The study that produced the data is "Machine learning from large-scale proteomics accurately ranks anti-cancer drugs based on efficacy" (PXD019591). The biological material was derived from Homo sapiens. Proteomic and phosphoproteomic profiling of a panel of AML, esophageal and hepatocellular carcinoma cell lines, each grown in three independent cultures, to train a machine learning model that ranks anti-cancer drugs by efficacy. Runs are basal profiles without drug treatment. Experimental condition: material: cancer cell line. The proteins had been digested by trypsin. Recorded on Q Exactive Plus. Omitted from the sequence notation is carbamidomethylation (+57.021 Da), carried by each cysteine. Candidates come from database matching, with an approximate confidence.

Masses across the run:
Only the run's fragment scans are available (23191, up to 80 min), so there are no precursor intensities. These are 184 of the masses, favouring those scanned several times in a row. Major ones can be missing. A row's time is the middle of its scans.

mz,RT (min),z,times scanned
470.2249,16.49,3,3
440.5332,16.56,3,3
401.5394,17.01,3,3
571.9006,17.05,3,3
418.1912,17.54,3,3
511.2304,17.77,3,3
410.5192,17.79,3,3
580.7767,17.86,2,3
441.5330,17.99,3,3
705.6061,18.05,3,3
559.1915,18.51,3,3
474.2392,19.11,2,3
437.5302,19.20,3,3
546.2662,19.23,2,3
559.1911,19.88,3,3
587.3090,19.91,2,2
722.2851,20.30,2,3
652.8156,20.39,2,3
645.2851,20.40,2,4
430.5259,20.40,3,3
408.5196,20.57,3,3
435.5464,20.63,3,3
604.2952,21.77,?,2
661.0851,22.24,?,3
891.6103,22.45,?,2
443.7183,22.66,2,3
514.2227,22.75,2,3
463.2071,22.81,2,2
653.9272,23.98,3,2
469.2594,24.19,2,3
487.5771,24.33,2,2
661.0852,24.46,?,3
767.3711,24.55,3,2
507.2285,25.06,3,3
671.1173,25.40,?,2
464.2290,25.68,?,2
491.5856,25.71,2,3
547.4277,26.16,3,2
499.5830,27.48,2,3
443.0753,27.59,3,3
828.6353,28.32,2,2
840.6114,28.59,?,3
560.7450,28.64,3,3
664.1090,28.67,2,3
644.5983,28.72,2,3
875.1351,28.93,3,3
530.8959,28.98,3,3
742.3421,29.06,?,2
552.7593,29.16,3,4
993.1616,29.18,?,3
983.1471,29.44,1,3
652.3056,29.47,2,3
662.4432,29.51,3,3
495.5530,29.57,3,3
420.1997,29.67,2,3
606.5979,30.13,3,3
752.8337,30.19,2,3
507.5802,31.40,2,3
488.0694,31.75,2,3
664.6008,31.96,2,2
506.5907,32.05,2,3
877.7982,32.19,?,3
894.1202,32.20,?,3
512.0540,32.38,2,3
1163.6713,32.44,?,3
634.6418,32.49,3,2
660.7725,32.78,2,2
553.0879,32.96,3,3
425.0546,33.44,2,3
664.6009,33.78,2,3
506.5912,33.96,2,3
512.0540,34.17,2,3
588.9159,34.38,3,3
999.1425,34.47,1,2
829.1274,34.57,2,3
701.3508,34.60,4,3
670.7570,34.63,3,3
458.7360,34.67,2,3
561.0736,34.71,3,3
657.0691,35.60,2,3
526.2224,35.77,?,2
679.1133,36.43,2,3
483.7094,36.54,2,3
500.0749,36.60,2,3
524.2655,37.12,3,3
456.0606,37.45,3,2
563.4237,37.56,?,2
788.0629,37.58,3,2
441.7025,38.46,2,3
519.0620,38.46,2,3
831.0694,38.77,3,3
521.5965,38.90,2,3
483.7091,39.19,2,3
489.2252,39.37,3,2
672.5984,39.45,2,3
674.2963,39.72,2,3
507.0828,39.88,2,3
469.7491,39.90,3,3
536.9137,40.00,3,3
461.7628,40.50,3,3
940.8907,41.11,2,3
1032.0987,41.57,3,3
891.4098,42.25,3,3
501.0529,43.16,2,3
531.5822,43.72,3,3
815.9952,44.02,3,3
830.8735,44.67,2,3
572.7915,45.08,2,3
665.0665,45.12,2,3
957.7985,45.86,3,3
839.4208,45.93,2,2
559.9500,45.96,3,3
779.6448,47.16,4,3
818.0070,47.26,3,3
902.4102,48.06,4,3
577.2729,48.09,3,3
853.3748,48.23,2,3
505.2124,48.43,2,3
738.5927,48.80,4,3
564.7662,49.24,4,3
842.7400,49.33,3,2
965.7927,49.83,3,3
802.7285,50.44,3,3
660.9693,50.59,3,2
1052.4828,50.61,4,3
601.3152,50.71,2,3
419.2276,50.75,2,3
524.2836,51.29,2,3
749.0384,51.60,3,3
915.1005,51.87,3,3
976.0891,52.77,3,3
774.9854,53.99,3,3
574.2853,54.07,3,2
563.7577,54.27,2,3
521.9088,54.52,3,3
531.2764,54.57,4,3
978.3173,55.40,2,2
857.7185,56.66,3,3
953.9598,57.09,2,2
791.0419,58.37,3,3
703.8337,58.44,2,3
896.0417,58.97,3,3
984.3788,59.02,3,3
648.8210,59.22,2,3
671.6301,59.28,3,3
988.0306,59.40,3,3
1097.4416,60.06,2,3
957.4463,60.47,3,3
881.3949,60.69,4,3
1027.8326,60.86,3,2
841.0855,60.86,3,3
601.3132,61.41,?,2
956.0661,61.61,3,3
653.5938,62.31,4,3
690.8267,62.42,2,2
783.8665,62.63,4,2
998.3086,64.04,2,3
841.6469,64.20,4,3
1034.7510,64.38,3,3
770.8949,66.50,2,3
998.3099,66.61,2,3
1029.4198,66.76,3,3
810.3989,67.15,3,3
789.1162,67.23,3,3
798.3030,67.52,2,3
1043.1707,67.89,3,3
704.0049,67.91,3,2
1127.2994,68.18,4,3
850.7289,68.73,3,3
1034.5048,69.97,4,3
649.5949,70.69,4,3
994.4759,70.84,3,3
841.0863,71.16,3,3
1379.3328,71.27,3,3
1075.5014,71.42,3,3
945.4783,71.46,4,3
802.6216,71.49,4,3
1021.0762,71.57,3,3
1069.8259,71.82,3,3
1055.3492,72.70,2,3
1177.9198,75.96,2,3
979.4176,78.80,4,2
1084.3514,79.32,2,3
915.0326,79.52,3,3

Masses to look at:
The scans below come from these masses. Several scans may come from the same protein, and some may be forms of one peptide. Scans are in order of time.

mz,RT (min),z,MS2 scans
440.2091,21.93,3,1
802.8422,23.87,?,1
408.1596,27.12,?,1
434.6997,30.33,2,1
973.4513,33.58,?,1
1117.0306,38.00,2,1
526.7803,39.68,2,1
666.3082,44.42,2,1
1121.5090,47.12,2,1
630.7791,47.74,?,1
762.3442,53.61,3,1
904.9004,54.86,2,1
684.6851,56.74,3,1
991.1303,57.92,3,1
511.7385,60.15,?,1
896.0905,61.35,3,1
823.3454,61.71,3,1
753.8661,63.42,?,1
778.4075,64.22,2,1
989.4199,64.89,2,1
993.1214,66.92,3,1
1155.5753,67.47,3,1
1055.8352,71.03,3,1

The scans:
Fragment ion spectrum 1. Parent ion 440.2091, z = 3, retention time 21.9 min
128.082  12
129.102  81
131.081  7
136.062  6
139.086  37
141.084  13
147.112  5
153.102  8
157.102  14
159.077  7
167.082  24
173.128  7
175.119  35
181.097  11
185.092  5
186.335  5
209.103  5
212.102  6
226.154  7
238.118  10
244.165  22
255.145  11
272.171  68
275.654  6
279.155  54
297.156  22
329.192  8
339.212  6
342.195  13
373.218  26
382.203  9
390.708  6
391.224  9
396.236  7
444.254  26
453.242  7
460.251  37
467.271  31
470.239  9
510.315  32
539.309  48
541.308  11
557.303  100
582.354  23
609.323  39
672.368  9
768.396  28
Identified fragments:
  167.08 b2-98
  175.12 y1
  185.09 internal SP
  212.10 internal PN
  238.12 b3-98
  255.15 y2-17
  272.17 y2
  275.65 b6-98^2
  279.16 y5^2
  373.22 y3
  453.24 b5-98
  460.25 y4
  557.30 y5
  768.40 y7
Possible identities:
* S[Phospho]PAKSPNPSTPR [likely]
* SPAKS[Phospho]PNPSTPR [unlikely]
Too few site-determining ions to place the modification firmly.
From: Ribosomal L1 domain-containing protein 1 (RSL1D1, O76021)

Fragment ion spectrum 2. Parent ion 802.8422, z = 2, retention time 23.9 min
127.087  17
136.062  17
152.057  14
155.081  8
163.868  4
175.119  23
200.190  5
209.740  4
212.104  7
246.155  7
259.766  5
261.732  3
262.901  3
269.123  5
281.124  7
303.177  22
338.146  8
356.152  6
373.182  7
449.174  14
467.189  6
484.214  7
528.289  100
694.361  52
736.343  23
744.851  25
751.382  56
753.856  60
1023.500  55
Identified fragments:
  127.09 a2
  155.08 b2
  175.12 y1
  212.10 b3
  246.16 y2
  269.12 b4
  303.18 y3
  338.15 b5-18
  356.15 b5
  467.19 b6-17
  484.21 b6
  528.29 y5
  694.36 y7-98
  751.38 y8-98
  753.86 p-98^2
  1023.50 y11-98
Possible identities:
* GPGGSQGSQGPS[Phospho]PQGAR [confident]
From: Non-structural maintenance of chromosomes element 3 homolog (NSMCE3, Q96MG7)

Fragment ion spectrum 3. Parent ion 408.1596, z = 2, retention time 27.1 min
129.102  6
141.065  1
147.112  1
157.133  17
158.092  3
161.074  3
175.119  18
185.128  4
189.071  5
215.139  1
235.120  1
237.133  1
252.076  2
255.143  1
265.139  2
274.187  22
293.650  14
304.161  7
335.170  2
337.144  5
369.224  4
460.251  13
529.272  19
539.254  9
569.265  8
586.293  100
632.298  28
Identified fragments:
  158.09 y1-17
  161.07 a2
  175.12 y1
  189.07 b2
  265.14 y5-98^2
  293.65 y6-98^2
  304.16 y2
  460.25 y4
  529.27 y5-98
  586.29 y6-98
Possible identities:
* MGS[Phospho]GVER [confident]
From: Heterogeneous nuclear ribonucleoprotein M (HNRNPM, P52272)

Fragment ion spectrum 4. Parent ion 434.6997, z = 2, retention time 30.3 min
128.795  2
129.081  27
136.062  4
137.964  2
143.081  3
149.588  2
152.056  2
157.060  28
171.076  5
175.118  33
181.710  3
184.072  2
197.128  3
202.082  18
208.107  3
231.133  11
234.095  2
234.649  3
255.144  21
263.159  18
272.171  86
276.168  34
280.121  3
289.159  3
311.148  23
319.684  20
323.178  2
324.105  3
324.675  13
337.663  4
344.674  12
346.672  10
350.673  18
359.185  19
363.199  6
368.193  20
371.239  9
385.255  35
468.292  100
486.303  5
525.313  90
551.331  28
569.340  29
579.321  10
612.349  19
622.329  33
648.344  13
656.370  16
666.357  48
Identified fragments:
  175.12 y1
  184.07 b2-18
  202.08 b2
  234.65 y4-18^2
  255.14 y2-17
  272.17 y2
  385.26 y3
  468.29 y4-18
  486.30 y4
  569.34 y5-98
  656.37 y6-98
Possible identities:
* NST[Phospho]TLPR [possible]
* NSTT[Phospho]LPR [possible]
Too few site-determining ions to place the modification firmly.
From: Vasodilator-stimulated phosphoprotein (VASP, P50552)

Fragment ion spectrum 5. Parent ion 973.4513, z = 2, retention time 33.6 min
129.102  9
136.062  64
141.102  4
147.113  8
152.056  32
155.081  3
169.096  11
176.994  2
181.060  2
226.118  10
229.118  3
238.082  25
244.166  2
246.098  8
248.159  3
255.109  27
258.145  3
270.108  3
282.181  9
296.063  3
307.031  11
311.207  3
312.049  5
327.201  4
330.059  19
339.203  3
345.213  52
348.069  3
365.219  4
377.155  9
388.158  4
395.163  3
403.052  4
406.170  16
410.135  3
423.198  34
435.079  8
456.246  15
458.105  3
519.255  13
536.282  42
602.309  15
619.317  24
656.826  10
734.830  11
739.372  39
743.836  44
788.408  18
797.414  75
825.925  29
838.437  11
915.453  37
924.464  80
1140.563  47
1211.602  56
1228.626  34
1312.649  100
Identified fragments:
  129.10 y1-18
  141.10 internal PA-28
  147.11 y1
  155.08 internal GP
  169.10 internal PA
  226.12 internal QP
  248.16 y2
  255.11 b3-98
  282.18 internal PAL
  296.06 b2
  327.20 y3-18
  339.20 internal GPAL
  345.21 y3
  423.20 b5-98
  456.25 y4-17
  536.28 b6-98
  602.31 y5
  656.83 y12^2
  739.37 y6
  788.41 y15-18^2
  797.41 y15^2
  825.93 y16^2
  838.44 y7
  924.46 p-98^2
  1140.56 y10
  1211.60 y11
  1312.65 y12
Possible identities:
* S[Phospho]QGPALTASQSVHEQPTK [confident]
From: TRAF2 and NCK-interacting protein kinase (TNIK, Q9UKE5)

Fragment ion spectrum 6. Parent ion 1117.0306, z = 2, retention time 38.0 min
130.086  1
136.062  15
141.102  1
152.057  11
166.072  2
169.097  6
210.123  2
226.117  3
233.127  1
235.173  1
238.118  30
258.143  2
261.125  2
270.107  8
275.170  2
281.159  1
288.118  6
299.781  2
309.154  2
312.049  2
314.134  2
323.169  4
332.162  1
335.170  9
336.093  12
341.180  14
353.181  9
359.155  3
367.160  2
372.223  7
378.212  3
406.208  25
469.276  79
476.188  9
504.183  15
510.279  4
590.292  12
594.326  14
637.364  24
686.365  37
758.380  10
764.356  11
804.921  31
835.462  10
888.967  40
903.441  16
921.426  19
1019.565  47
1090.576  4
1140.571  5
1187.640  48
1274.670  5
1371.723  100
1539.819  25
Identified fragments:
  130.09 y1-17
  141.10 internal AP-28
  169.10 internal AP
  226.12 internal PQ
  258.14 y2-17
  270.11 b3-18
  275.17 y2
  288.12 b3
  323.17 internal PPQ
  336.09 internal PAS[Phospho]
  353.18 internal PAPS
  359.16 b4
  372.22 y3
  469.28 y4
  504.18 internal PAS[Phospho]PA
  594.33 y12^2
  637.36 y6
  686.37 y14^2
  764.36 b9-98
  804.92 y17-98^2
  835.46 y8
  888.97 y19-98^2
  1090.58 y11
  1187.64 y12
  1274.67 y13
  1371.72 y14
  1539.82 y16
Possible identities:
* ESAAPAS[Phospho]PAPSPAPSPTPAPPQK [confident]
From: MAP7 domain-containing protein 1 (MAP7D1, Q3KQU3)

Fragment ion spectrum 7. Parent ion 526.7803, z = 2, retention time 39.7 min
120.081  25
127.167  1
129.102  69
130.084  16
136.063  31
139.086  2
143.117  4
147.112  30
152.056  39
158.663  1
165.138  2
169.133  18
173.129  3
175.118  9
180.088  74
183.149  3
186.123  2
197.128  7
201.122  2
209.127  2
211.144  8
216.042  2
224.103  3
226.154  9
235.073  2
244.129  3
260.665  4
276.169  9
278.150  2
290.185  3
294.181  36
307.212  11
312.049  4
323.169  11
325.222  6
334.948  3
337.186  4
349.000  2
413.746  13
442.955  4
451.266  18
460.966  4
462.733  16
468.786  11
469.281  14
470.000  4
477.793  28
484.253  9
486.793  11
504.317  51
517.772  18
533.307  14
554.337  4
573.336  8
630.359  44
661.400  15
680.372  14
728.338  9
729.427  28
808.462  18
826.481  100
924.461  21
Identified fragments:
  120.08 imm F
  129.10 y1-18
  130.08 y1-17
  147.11 y1
  169.13 internal PV-28
  183.15 internal PL-28
  197.13 internal PV
  209.13 b2-17
  211.14 internal PL
  226.15 b2
  276.17 y2-18
  294.18 y2
  307.21 b3-18
  325.22 b3
  413.75 y8-98^2
  451.27 b5-98
  462.73 y8^2
  477.79 p-98^2
  504.32 y4
  517.77 p-18^2
  573.34 y5-98
  630.36 y6-98
  661.40 b7-98
  728.34 y6
  729.43 y7-98
  808.46 b8-98
  826.48 y8-98
  924.46 y8
Possible identities:
* KPVGS[Phospho]PLFK [confident]
From: PHD finger protein 3 (PHF3, Q92576)

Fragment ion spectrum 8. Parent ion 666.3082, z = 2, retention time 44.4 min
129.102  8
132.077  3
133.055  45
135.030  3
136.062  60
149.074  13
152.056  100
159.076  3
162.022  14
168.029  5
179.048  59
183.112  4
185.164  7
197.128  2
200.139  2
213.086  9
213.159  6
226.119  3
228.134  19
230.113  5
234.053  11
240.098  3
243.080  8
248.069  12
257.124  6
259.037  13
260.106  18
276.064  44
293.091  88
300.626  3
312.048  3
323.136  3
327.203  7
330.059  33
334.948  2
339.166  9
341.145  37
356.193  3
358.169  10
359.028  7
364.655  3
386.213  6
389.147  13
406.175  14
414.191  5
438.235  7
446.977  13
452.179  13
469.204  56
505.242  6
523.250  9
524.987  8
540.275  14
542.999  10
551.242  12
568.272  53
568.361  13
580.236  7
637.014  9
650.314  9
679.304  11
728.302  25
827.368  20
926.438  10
Identified fragments:
  179.05 y1
  243.08 b2-17
  260.11 b2
  276.06 y2-17
  293.09 y2
  327.20 internal QVV
  341.15 internal QPD
  356.19 internal QQV
  389.15 y3-17
  406.18 y3
  469.20 internal QPDQ
  505.24 y4
  568.27 internal PDQQV
  728.30 b6
  827.37 b7
  926.44 b8
Possible identities:
* MQPDQQVVINC [confident]
From: Vasodilator-stimulated phosphoprotein (VASP, P50552)

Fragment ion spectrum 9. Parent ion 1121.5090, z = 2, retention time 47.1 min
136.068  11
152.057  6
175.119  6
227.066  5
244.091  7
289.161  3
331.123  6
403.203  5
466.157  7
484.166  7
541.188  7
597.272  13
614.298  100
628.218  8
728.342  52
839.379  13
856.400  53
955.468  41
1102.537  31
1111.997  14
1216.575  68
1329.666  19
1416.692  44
Identified fragments:
  175.12 y1
  227.07 b2-17
  244.09 b2
  289.16 y2
  331.12 b3
  403.20 y3
  597.27 y5-17
  614.30 y5
  728.34 y6
  839.38 y7-17
  856.40 y7
  955.47 y8
  1102.54 y9
  1216.58 y10
  1329.67 y11
  1416.69 y12
Possible identities:
* QDSSTGSYSINFVQNPNNNR [confident]
From: Tetratricopeptide repeat protein 1 (TTC1, Q99614)

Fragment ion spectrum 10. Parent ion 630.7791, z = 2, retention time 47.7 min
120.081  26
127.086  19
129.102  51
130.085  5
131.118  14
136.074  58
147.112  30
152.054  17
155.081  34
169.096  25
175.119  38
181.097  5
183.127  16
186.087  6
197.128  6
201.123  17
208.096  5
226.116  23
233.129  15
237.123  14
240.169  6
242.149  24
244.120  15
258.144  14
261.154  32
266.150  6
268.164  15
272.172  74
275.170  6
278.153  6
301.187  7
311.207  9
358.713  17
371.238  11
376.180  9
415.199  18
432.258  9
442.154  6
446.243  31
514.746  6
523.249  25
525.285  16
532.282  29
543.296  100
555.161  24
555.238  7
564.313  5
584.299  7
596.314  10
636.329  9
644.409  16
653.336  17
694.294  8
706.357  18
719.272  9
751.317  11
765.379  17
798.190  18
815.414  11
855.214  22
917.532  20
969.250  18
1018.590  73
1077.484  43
Identified fragments:
  120.08 imm F
  129.10 y1-18
  130.09 y1-17
  147.11 y1
  201.12 b2
  261.15 y2
  301.19 a3
  376.18 y3
  523.25 y4
  636.33 y5
  765.38 y6
Possible identities:
* ISQS[Phospho]ELFDNK [probable]
* IS[Phospho]QSELFDNK [unlikely]
Too few site-determining ions to place the modification firmly.
From: Disks large-associated protein 5 (DLGAP5, Q15398)

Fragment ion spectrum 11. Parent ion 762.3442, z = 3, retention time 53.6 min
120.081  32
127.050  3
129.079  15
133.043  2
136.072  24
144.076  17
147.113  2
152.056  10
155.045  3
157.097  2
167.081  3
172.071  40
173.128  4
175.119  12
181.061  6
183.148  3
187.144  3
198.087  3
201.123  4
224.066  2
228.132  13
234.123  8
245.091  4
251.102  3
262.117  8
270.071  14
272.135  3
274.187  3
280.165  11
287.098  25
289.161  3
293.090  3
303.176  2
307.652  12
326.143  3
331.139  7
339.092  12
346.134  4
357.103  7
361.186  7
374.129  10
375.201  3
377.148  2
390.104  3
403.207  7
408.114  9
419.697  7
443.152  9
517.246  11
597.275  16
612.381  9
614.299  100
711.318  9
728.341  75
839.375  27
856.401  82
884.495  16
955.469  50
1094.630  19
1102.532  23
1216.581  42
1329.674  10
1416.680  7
Relative to scan 9, the neutral mass is about 43.01 Da heavier. Recurring here: that scan's y3, y5, y6, y7, y8, y9, y10 and y11. Shifted by that mass: that scan's b2 to 287.10, b3 to 374.13.
Identified fragments:
  120.08 imm F
  144.08 a1
  172.07 b1
  173.13 internal SI-28
  175.12 y1
  201.12 internal SI
  228.13 internal IN
  234.12 internal NF-28
  251.10 internal SY
  262.12 internal NF
  270.07 b2-17
  272.14 y2-17
  287.10 b2
  289.16 y2
  307.65 y5^2
  326.14 internal NPN
  346.13 a3
  357.10 b3-17
  361.19 internal NFV
  374.13 b3
  375.20 internal INF
  403.21 y3
  443.15 b4-18
  517.25 y4
  597.28 y5-17
  614.30 y5
  711.32 y6-17
  728.34 y6
  839.38 y7-17
  856.40 y7
  955.47 y8
  1102.53 y9
  1216.58 y10
  1329.67 y11
Possible identities:
* [Carbamyl]-QDSSTGSYSINFVQNPNNNR [probable]
From: Tetratricopeptide repeat protein 1 (TTC1, Q99614)

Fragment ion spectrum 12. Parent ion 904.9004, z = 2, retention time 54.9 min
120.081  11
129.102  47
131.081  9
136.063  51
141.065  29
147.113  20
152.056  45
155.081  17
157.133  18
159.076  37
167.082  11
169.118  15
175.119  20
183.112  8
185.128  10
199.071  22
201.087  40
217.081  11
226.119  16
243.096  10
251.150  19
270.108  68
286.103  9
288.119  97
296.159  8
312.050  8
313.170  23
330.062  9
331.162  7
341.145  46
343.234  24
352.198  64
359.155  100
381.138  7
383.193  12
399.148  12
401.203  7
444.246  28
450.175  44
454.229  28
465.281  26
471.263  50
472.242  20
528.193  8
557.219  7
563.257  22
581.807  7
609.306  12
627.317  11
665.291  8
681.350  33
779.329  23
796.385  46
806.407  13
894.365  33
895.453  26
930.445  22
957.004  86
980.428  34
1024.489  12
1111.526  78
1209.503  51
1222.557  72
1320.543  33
Identified fragments:
  131.08 a2
  141.07 b2-18
  157.13 internal AL-28
  159.08 b2
  185.13 internal AL
  199.07 internal SE-18
  201.09 internal EA
  217.08 internal SE
  251.15 internal LH
  270.11 b3-18
  288.12 b3
  331.16 a4
  341.15 b4-18
  352.20 y3-98
  359.16 b4
  401.20 internal SEAL
  444.25 a5
  450.18 y3
  454.23 b5-18
  465.28 y4-98
  472.24 b5
  563.26 y4
  681.35 y6-98
  779.33 y6
  796.39 y7-98
  894.37 y7
  895.45 y8-98
  1024.49 y9-98
  1111.53 y10-98
  1209.50 y10
  1320.54 y11-17
Possible identities:
* ASEALQSEVDTDLHT[Phospho]L [confident]
From: Cell surface glycoprotein CD200 receptor 1 (CD200R1, Q8TD46)

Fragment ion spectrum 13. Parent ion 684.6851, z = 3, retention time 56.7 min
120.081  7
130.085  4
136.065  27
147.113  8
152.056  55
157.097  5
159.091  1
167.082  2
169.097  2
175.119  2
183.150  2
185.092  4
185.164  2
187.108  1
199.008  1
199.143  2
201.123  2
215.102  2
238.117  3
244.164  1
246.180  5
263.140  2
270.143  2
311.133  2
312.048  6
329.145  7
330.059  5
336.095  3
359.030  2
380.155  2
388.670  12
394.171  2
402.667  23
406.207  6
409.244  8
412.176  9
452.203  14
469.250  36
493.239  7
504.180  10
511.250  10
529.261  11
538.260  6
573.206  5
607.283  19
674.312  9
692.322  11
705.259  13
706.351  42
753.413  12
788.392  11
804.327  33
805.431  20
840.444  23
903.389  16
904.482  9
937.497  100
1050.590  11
Identified fragments: none
Possible identities: not identified

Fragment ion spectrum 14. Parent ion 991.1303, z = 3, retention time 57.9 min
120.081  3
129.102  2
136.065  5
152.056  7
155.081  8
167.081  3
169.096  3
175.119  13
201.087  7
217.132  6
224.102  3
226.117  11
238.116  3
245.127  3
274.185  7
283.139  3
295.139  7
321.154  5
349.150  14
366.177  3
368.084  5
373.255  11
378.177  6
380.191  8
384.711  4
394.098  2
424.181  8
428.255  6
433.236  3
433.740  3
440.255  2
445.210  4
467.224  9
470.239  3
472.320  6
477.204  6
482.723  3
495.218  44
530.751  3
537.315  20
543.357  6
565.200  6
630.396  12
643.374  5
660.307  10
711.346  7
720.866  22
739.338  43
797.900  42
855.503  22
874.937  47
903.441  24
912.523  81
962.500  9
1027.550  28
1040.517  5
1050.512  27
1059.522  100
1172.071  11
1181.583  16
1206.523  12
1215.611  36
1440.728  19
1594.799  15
Identified fragments: none
Possible identities: no peptide assigned

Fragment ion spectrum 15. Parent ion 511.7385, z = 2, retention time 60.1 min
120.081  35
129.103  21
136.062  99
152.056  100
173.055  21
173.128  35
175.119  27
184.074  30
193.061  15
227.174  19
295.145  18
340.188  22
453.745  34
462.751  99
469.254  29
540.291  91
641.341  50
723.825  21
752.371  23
Identified fragments:
  120.08 imm F
  175.12 y1
  295.15 internal FF
  462.75 p-98^2
  469.25 y3
  540.29 y4
  641.34 y5
Possible identities:
* S[Phospho]LTTAFFR [probable]
From: Ras-related protein Rab-27B (RAB27B, O00194) (or a close relative)

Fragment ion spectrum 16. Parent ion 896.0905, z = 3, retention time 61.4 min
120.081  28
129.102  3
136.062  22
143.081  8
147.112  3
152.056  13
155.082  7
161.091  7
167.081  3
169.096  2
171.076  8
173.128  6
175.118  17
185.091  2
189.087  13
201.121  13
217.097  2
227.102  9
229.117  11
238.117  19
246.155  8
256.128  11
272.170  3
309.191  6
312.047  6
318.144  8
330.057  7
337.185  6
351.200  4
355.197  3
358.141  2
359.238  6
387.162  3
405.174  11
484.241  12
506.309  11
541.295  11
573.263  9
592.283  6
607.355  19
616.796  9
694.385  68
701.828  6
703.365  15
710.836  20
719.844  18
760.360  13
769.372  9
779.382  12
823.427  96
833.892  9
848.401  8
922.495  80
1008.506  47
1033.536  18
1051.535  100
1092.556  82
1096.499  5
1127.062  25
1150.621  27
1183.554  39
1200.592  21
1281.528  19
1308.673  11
Identified fragments:
  120.08 imm F
  155.08 internal PG
  161.09 a2
  169.10 internal PA
  171.08 b2-18
  173.13 internal TV-28
  175.12 y1
  189.09 b2
  201.12 internal TV
  227.10 internal PE
  229.12 internal VE
  238.12 internal PGT-18
  246.16 y2
  256.13 internal PGT
  318.14 b3-18
  355.20 internal PGTV
  358.14 internal PEM
  359.24 y3
  405.17 b4-98
  484.24 internal PGTVE
  506.31 y4
  573.26 b6-98
  592.28 b11-98^2
  607.36 y5
  694.39 y6
  703.37 y13^2
  719.84 b14-98^2
  769.37 b15-98^2
  823.43 y7
  833.89 b16-98^2
  922.50 y8
  1008.51 y18^2
  1033.54 y9-18
  1051.54 y9
  1092.56 y20^2
  1127.06 y21-98^2
  1183.55 b11-98
  1200.59 y22-98^2
  1281.53 b11
  1308.67 y12
Possible identities:
* STFS[Phospho]PAPRPEMPGTVEVESTFLAR [confident]
From: PHD finger protein 3 (PHF3, Q92576)

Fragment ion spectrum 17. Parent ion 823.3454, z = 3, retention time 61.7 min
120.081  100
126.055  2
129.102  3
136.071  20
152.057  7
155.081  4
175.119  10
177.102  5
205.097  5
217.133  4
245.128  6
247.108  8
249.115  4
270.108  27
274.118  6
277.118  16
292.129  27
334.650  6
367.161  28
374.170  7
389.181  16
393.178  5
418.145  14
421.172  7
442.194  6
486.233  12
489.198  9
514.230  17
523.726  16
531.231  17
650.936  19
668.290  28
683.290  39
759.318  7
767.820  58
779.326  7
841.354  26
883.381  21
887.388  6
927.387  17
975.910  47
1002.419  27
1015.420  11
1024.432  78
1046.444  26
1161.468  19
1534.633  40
Identified fragments:
  120.08 imm F
  155.08 internal PG
  175.12 y1
  177.10 internal GF-28
  205.10 internal GF
  217.13 internal FP-28
  245.13 internal FP
  270.11 internal PGD
  274.12 b3-18
  277.12 internal FE
  292.13 b3
  334.65 y4^2
  367.16 internal PPGD
  374.17 internal FEP
  393.18 a4
  418.15 y2
  421.17 b4
  442.19 y6^2
  489.20 internal PFED
  514.23 internal PPGDF
  523.73 y7^2
  531.23 y3
  668.29 y4
  767.82 y11^2
  779.33 y5-17
  841.35 y12^2
  883.38 y6
  927.39 y14^2
  975.91 y15^2
  1015.42 y16-18^2
  1024.43 y16^2
  1046.44 y7
  1161.47 y8
  1534.63 y11
Possible identities:
* SGFEPPGDFPFEDYSQHIY[Phospho]R [confident]
From: Formin-binding protein 1-like (FNBP1L, Q5T0N5)

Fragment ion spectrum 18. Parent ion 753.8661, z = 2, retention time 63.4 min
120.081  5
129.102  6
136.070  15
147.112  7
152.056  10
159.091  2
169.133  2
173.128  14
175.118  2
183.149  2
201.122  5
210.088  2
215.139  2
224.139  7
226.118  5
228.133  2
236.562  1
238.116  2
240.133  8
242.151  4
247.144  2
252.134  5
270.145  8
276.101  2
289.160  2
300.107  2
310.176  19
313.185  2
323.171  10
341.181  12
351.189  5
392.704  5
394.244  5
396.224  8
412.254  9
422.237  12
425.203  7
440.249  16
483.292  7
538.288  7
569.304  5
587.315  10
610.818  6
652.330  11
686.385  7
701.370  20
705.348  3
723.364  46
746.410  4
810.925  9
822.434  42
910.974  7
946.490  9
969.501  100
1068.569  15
Identified fragments:
  120.08 imm F
  129.10 y1-18
  147.11 y1
  173.13 internal TV-28
  201.12 internal TV
  228.13 internal NL
  240.13 b3-98
  247.14 internal VF
  310.18 y2
  341.18 b4-98
  425.20 y3
  440.25 b5-98
  538.29 y4
  587.32 b6-98
  652.33 y5
  686.39 b7-98
  705.35 y6-18
  723.36 y6
  822.43 y7
  969.50 y8
  1068.57 y9
Possible identities:
* LGS[Phospho]TVFVANLDYK [probable]
* LGST[Phospho]VFVANLDYK [unlikely]
Too few site-determining ions to place the modification firmly.
From: Heterogeneous nuclear ribonucleoprotein M (HNRNPM, P52272)

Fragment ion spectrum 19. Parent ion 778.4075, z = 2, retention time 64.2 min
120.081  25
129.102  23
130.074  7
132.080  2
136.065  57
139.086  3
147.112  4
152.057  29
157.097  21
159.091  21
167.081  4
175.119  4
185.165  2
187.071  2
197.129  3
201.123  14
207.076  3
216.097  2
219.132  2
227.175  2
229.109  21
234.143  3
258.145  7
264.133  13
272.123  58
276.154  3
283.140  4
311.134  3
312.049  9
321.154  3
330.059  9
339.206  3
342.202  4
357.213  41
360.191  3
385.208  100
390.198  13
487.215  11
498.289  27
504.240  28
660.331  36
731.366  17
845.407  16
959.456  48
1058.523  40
Identified fragments:
  129.10 a1
  147.11 y1
  157.10 b1
  227.18 internal IL
  258.15 y2-18
  272.12 b2
  276.15 y2
  342.20 internal DIL
  357.21 a3
  385.21 b3
  390.20 y3
  487.22 y4-17
  498.29 b4
  504.24 y4
  660.33 y6
  731.37 y7
  845.41 y8
  959.46 y9
  1058.52 y10
Possible identities:
* [Carbamyl]-LDILVNNAGVNNEK [probable]
From: 15-hydroxyprostaglandin dehydrogenase [NAD(+)] (HPGD, P15428)

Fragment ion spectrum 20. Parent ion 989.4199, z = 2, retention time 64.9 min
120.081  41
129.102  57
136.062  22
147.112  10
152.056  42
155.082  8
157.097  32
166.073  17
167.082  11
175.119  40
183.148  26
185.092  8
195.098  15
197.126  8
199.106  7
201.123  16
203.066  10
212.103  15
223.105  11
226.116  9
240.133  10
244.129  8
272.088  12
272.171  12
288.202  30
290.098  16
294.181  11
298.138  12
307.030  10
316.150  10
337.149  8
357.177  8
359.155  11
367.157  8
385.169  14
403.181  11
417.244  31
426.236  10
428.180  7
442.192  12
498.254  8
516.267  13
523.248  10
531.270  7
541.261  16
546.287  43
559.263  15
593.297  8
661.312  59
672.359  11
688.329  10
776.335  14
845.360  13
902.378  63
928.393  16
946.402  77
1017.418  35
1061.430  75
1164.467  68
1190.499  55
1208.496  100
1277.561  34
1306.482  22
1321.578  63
Identified fragments:
  120.08 imm F
  129.10 a2
  157.10 b2
  175.12 y1
  201.12 internal SL
  203.07 internal SD
  226.12 b3-18
  244.13 b3
  272.09 internal SDS-18
  288.20 y2
  290.10 internal SDS
  298.14 internal DSL-18
  316.15 internal DSL
  359.16 b4
  403.18 internal SDSL
  417.24 y3
  428.18 b5-18
  541.26 b6-18
  546.29 y4
  661.31 y5
  672.36 b7
  776.34 y6
  845.36 y7-98
  946.40 y8-98
  1061.43 y9-98
  1208.50 y10-98
  1306.48 y10
  1321.58 y11-98
Possible identities:
* GVSDSLLFDTS[Phospho]DDEELR [probable]
* GVSDSLLFDT[Phospho]SDDEELR [unlikely]
Too few site-determining ions to place the modification firmly.
From: Fasciculation and elongation protein zeta-2 (FEZ2, Q9UHY8)

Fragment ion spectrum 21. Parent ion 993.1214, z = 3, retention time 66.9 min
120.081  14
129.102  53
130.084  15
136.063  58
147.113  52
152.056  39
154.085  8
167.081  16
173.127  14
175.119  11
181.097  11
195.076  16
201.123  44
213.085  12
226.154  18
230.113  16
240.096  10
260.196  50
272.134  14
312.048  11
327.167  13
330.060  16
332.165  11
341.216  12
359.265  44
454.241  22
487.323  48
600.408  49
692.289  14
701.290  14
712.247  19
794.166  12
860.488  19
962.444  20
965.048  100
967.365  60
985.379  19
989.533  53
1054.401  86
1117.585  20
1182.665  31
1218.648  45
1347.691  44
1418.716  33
Identified fragments:
  129.10 y1-18
  130.08 y1-17
  147.11 y1
  173.13 internal SL-28
  201.12 internal SL
  230.11 internal TQ
  260.20 y2
  272.13 b2
  341.22 internal LQV
  359.27 y3
  454.24 b4-98
  487.32 y4
  600.41 y5
  692.29 b12-18^2
  701.29 b12^2
  712.25 b5
  860.49 y7
  967.37 b8-18
  985.38 b8
  989.53 y8
  1054.40 b9-18
  1117.59 y9
  1218.65 y10
  1347.69 y11
  1418.72 y12
Possible identities:
* RDS[Phospho]ICSSVSLESSAAETQEEMLQVLK [probable]
From: Golgin subfamily A member 3 (GOLGA3, Q08378)

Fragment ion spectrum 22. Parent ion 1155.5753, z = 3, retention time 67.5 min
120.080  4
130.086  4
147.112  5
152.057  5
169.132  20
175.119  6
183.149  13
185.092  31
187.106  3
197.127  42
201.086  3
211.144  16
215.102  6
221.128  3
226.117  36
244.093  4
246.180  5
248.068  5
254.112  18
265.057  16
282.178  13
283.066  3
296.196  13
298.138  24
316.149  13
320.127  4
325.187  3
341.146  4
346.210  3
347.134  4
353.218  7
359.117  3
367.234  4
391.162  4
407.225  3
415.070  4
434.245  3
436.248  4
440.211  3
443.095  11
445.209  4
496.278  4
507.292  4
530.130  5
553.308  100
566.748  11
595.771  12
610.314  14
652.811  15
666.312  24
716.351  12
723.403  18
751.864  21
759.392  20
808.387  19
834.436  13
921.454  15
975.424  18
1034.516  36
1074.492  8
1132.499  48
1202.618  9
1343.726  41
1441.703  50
Identified fragments:
  175.12 y1
  296.20 internal PVV
  298.14 internal LSD-18
  316.15 internal LSD
  320.13 b3
  325.19 internal VQP
  347.13 internal M[Oxidation]AQ
  367.23 internal PVVA
  391.16 b4
  496.28 internal PVVAE
  553.31 y5
  566.75 y10^2
  610.31 internal PVVAEN
  975.42 b9
  1034.52 y10-98
  1074.49 b10
  1132.50 y10
  1343.73 y13-98
  1441.70 y13
Possible identities:
* ATM[Oxidation]AQNENVVVQPVVAENIPVIPLSDS[Phospho]PPPSR [likely]
* ATM[Oxidation]AQNENVVVQPVVAENIPVIPLS[Phospho]DSPPPSR [unlikely]
Too few site-determining ions to place the modification firmly.
From: NK-tumor recognition protein (NKTR, P30414)

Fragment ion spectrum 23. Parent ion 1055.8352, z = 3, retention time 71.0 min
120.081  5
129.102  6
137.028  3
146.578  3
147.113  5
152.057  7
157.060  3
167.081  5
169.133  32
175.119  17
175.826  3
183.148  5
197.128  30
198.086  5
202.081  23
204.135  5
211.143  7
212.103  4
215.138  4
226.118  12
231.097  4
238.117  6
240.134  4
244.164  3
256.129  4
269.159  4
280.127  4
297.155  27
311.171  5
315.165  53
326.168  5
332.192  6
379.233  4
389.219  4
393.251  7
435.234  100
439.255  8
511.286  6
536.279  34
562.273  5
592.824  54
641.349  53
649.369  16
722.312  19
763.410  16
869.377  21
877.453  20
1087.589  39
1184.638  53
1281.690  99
Identified fragments:
  169.13 internal PV-28
  175.12 y1
  183.15 internal LP-28
  197.13 internal PV
  202.08 b2
  211.14 internal LP
  215.14 internal LT
  231.10 internal ET
  297.16 b3-18
  315.17 b3
  393.25 internal PVPV
  435.23 y3
  439.26 internal PVLE
  511.29 b5
  536.28 y4
  592.82 y10^2
  641.35 y11^2
  649.37 y5
  763.41 y6
  869.38 y14^2
  877.45 y7
  1087.59 y9
  1184.64 y10
  1281.69 y11
Possible identities:
* NSLPVPVLETYNTCDT[Phospho]PPPLNNLTPYR [possible]
* NSLPVPVLETYNT[Phospho]CDTPPPLNNLTPYR [unlikely]
* NSLPVPVLET[Phospho]YNTCDTPPPLNNLTPYR [unlikely]
* NSLPVPVLETY[Phospho]NTCDTPPPLNNLTPYR [unlikely]
Too few site-determining ions to place the modification firmly.
From: Actin-binding protein WASF2 (WASF2, Q9Y6W5)

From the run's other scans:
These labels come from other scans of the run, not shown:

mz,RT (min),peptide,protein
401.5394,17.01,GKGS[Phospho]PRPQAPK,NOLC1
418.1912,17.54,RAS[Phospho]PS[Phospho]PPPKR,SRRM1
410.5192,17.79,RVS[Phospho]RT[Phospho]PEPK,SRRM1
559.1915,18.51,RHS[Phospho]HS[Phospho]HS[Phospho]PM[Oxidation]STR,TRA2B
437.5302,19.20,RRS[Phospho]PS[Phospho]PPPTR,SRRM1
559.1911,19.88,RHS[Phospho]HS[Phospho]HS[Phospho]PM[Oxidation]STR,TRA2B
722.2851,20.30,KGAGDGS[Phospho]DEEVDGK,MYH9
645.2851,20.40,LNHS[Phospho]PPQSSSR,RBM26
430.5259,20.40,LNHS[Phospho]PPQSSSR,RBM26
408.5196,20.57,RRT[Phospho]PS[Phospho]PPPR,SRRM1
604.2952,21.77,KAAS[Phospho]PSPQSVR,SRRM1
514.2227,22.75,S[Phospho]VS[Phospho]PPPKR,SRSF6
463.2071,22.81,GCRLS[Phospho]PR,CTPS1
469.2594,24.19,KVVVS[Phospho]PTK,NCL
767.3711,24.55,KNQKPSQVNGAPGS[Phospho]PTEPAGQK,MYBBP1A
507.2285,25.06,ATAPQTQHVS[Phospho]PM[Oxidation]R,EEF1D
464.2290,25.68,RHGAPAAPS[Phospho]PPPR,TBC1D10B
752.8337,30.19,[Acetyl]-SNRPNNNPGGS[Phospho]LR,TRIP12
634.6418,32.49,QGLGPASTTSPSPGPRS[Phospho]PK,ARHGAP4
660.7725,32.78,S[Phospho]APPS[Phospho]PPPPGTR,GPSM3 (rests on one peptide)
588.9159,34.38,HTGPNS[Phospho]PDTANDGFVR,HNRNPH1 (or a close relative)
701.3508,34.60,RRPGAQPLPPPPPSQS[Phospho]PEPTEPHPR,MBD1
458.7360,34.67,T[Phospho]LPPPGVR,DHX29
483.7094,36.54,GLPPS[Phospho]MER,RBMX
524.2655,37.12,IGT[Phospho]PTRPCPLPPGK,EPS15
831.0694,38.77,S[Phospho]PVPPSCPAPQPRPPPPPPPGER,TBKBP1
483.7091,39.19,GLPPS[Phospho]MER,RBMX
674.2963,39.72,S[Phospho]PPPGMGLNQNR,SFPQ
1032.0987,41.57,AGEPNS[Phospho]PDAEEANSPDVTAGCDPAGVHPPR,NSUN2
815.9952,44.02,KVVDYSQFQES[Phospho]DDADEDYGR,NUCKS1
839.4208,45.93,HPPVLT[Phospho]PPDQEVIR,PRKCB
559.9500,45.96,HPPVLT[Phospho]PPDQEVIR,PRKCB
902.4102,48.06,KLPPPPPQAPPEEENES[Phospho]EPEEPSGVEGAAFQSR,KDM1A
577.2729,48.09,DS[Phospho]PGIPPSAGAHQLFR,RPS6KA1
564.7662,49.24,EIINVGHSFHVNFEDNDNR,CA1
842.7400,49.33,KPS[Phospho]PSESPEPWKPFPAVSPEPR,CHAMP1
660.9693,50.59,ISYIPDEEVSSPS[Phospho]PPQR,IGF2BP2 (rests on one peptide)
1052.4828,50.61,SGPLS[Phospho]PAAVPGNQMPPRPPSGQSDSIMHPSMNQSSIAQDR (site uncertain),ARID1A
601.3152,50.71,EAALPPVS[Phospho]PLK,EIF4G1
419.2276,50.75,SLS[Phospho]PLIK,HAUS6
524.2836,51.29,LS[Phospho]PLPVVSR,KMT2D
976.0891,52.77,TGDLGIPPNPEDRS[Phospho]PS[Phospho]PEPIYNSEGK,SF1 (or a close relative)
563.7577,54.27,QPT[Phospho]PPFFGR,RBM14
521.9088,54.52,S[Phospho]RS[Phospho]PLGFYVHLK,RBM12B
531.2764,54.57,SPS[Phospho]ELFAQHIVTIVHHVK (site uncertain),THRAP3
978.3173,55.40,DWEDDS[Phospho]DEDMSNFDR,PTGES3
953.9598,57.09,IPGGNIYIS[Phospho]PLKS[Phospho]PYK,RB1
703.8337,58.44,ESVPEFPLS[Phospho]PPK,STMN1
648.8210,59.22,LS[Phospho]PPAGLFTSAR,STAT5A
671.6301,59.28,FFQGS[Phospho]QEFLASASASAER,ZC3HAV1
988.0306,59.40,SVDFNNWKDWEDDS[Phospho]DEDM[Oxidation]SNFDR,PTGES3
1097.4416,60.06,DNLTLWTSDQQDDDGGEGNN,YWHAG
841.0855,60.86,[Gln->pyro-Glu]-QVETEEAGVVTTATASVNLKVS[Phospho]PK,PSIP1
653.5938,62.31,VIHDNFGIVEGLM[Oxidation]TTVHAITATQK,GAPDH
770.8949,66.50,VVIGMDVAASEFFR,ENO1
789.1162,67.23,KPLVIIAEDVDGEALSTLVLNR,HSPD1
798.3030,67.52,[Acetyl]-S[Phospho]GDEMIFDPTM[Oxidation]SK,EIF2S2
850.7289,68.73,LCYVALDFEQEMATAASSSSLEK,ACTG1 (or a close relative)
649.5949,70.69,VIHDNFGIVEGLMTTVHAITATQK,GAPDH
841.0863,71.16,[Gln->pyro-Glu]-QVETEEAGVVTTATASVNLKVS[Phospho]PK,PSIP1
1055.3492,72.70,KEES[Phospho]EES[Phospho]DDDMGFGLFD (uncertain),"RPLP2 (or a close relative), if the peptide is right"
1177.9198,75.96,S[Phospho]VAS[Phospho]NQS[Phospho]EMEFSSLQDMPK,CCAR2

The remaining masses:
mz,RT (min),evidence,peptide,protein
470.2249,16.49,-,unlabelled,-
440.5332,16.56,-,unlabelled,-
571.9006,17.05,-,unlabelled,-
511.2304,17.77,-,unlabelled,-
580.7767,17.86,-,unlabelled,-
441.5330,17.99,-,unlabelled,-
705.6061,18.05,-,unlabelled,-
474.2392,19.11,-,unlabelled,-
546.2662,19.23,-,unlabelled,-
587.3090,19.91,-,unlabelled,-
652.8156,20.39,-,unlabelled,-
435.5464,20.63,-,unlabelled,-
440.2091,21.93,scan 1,S[Phospho]PAKSPNPSTPR (site uncertain),RSL1D1
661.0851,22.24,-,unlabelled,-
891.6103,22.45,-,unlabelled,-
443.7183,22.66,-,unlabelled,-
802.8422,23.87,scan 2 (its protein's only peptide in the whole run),GPGGSQGSQGPS[Phospho]PQGAR,NSMCE3 (rests on one peptide)
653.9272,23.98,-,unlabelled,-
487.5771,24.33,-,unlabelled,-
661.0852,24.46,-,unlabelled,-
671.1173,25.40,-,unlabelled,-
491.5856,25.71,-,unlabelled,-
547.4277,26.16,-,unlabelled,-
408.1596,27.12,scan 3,MGS[Phospho]GVER,HNRNPM
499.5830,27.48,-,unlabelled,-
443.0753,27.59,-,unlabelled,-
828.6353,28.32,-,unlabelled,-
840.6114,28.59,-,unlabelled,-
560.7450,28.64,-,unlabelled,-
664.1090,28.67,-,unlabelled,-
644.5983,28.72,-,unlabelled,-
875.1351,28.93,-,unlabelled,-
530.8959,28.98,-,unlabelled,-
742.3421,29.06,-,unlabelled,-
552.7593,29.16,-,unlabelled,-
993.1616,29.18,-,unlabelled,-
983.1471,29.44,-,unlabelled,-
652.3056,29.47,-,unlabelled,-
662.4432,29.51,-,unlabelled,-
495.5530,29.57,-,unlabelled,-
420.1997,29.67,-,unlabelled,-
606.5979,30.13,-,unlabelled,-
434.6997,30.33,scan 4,NST[Phospho]TLPR (site uncertain),VASP
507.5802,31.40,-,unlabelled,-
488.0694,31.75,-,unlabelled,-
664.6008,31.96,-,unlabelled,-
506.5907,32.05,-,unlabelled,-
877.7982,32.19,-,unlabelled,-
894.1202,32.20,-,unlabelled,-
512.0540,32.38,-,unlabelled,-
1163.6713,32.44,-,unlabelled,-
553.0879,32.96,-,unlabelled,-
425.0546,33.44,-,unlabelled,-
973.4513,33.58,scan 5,S[Phospho]QGPALTASQSVHEQPTK,TNIK
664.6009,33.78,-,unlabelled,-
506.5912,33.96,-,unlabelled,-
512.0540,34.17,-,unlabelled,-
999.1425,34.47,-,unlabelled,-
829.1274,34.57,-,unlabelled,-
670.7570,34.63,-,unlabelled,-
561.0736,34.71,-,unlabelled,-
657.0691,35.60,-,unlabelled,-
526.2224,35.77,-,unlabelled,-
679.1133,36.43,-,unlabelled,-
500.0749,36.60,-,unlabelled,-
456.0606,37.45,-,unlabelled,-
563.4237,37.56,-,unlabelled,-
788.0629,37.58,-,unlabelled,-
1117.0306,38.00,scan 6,ESAAPAS[Phospho]PAPSPAPSPTPAPPQK,MAP7D1
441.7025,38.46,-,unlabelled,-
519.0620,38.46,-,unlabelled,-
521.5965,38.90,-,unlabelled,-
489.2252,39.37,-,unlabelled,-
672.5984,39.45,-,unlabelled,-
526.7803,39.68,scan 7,KPVGS[Phospho]PLFK,PHF3
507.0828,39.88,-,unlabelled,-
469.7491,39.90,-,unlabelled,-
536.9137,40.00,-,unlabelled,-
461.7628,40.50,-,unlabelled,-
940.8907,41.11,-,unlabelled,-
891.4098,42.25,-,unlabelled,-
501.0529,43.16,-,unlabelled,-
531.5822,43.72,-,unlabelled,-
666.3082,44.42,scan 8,MQPDQQVVINC,VASP
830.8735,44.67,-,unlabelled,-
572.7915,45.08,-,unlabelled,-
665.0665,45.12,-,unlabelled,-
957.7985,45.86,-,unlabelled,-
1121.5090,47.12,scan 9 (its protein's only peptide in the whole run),QDSSTGSYSINFVQNPNNNR,TTC1 (rests on one peptide)
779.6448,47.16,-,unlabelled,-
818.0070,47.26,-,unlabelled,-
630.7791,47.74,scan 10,ISQS[Phospho]ELFDNK (site uncertain),DLGAP5
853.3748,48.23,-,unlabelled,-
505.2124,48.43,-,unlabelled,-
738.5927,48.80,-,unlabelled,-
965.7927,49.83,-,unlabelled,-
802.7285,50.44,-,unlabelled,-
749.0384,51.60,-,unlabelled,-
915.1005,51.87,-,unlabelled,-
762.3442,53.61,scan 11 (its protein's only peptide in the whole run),[Carbamyl]-QDSSTGSYSINFVQNPNNNR,TTC1 (rests on one peptide)
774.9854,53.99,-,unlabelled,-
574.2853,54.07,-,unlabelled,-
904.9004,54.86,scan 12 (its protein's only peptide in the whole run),ASEALQSEVDTDLHT[Phospho]L,CD200R1 (rests on one peptide)
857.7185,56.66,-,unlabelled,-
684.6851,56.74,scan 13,unlabelled,-
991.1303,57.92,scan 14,unlabelled,-
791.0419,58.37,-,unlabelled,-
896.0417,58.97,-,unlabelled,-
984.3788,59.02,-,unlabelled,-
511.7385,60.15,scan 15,S[Phospho]LTTAFFR,RAB27B (or a close relative)
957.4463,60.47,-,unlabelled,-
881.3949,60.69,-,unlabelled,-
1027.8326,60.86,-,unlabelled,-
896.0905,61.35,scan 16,STFS[Phospho]PAPRPEMPGTVEVESTFLAR,PHF3
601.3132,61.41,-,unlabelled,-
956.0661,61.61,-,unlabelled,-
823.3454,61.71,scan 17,SGFEPPGDFPFEDYSQHIY[Phospho]R,FNBP1L
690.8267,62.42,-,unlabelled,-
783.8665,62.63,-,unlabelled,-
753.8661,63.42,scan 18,LGS[Phospho]TVFVANLDYK (site uncertain),HNRNPM
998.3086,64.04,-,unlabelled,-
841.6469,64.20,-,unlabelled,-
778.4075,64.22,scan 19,[Carbamyl]-LDILVNNAGVNNEK,HPGD
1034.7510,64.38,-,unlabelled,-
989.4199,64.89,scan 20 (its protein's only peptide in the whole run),GVSDSLLFDTS[Phospho]DDEELR (site uncertain),FEZ2 (rests on one peptide)
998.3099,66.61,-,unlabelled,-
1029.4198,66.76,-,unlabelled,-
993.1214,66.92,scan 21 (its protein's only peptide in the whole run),RDS[Phospho]ICSSVSLESSAAETQEEMLQVLK,GOLGA3 (rests on one peptide)
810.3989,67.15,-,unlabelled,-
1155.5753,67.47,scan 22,ATM[Oxidation]AQNENVVVQPVVAENIPVIPLSDS[Phospho]PPPSR (site uncertain),NKTR
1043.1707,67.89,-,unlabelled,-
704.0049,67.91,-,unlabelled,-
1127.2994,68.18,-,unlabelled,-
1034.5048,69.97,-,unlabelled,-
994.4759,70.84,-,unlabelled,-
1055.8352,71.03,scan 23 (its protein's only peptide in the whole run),NSLPVPVLETYNTCDT[Phospho]PPPLNNLTPYR (site uncertain),WASF2 (rests on one peptide)
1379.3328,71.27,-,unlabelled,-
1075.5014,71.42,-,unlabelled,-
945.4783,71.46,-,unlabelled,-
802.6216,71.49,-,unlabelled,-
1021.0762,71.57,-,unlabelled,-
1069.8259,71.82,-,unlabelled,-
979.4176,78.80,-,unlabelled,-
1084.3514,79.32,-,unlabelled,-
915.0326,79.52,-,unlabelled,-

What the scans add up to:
- Scans 3 and 18: 2 peptides of Heterogeneous nuclear ribonucleoprotein M (HNRNPM, P52272). These scans cover residues 202-214 and 511-517 of its 730 residues.
- Scans 4 and 8: 2 peptides of Vasodilator-stimulated phosphoprotein (VASP, P50552). These scans cover residues 54-64 and 313-319 of its 380 residues.
- Scans 7 and 16: 2 peptides of PHD finger protein 3 (PHF3, Q92576). These scans cover residues 279-287 and 1181-1204 of its 2039 residues.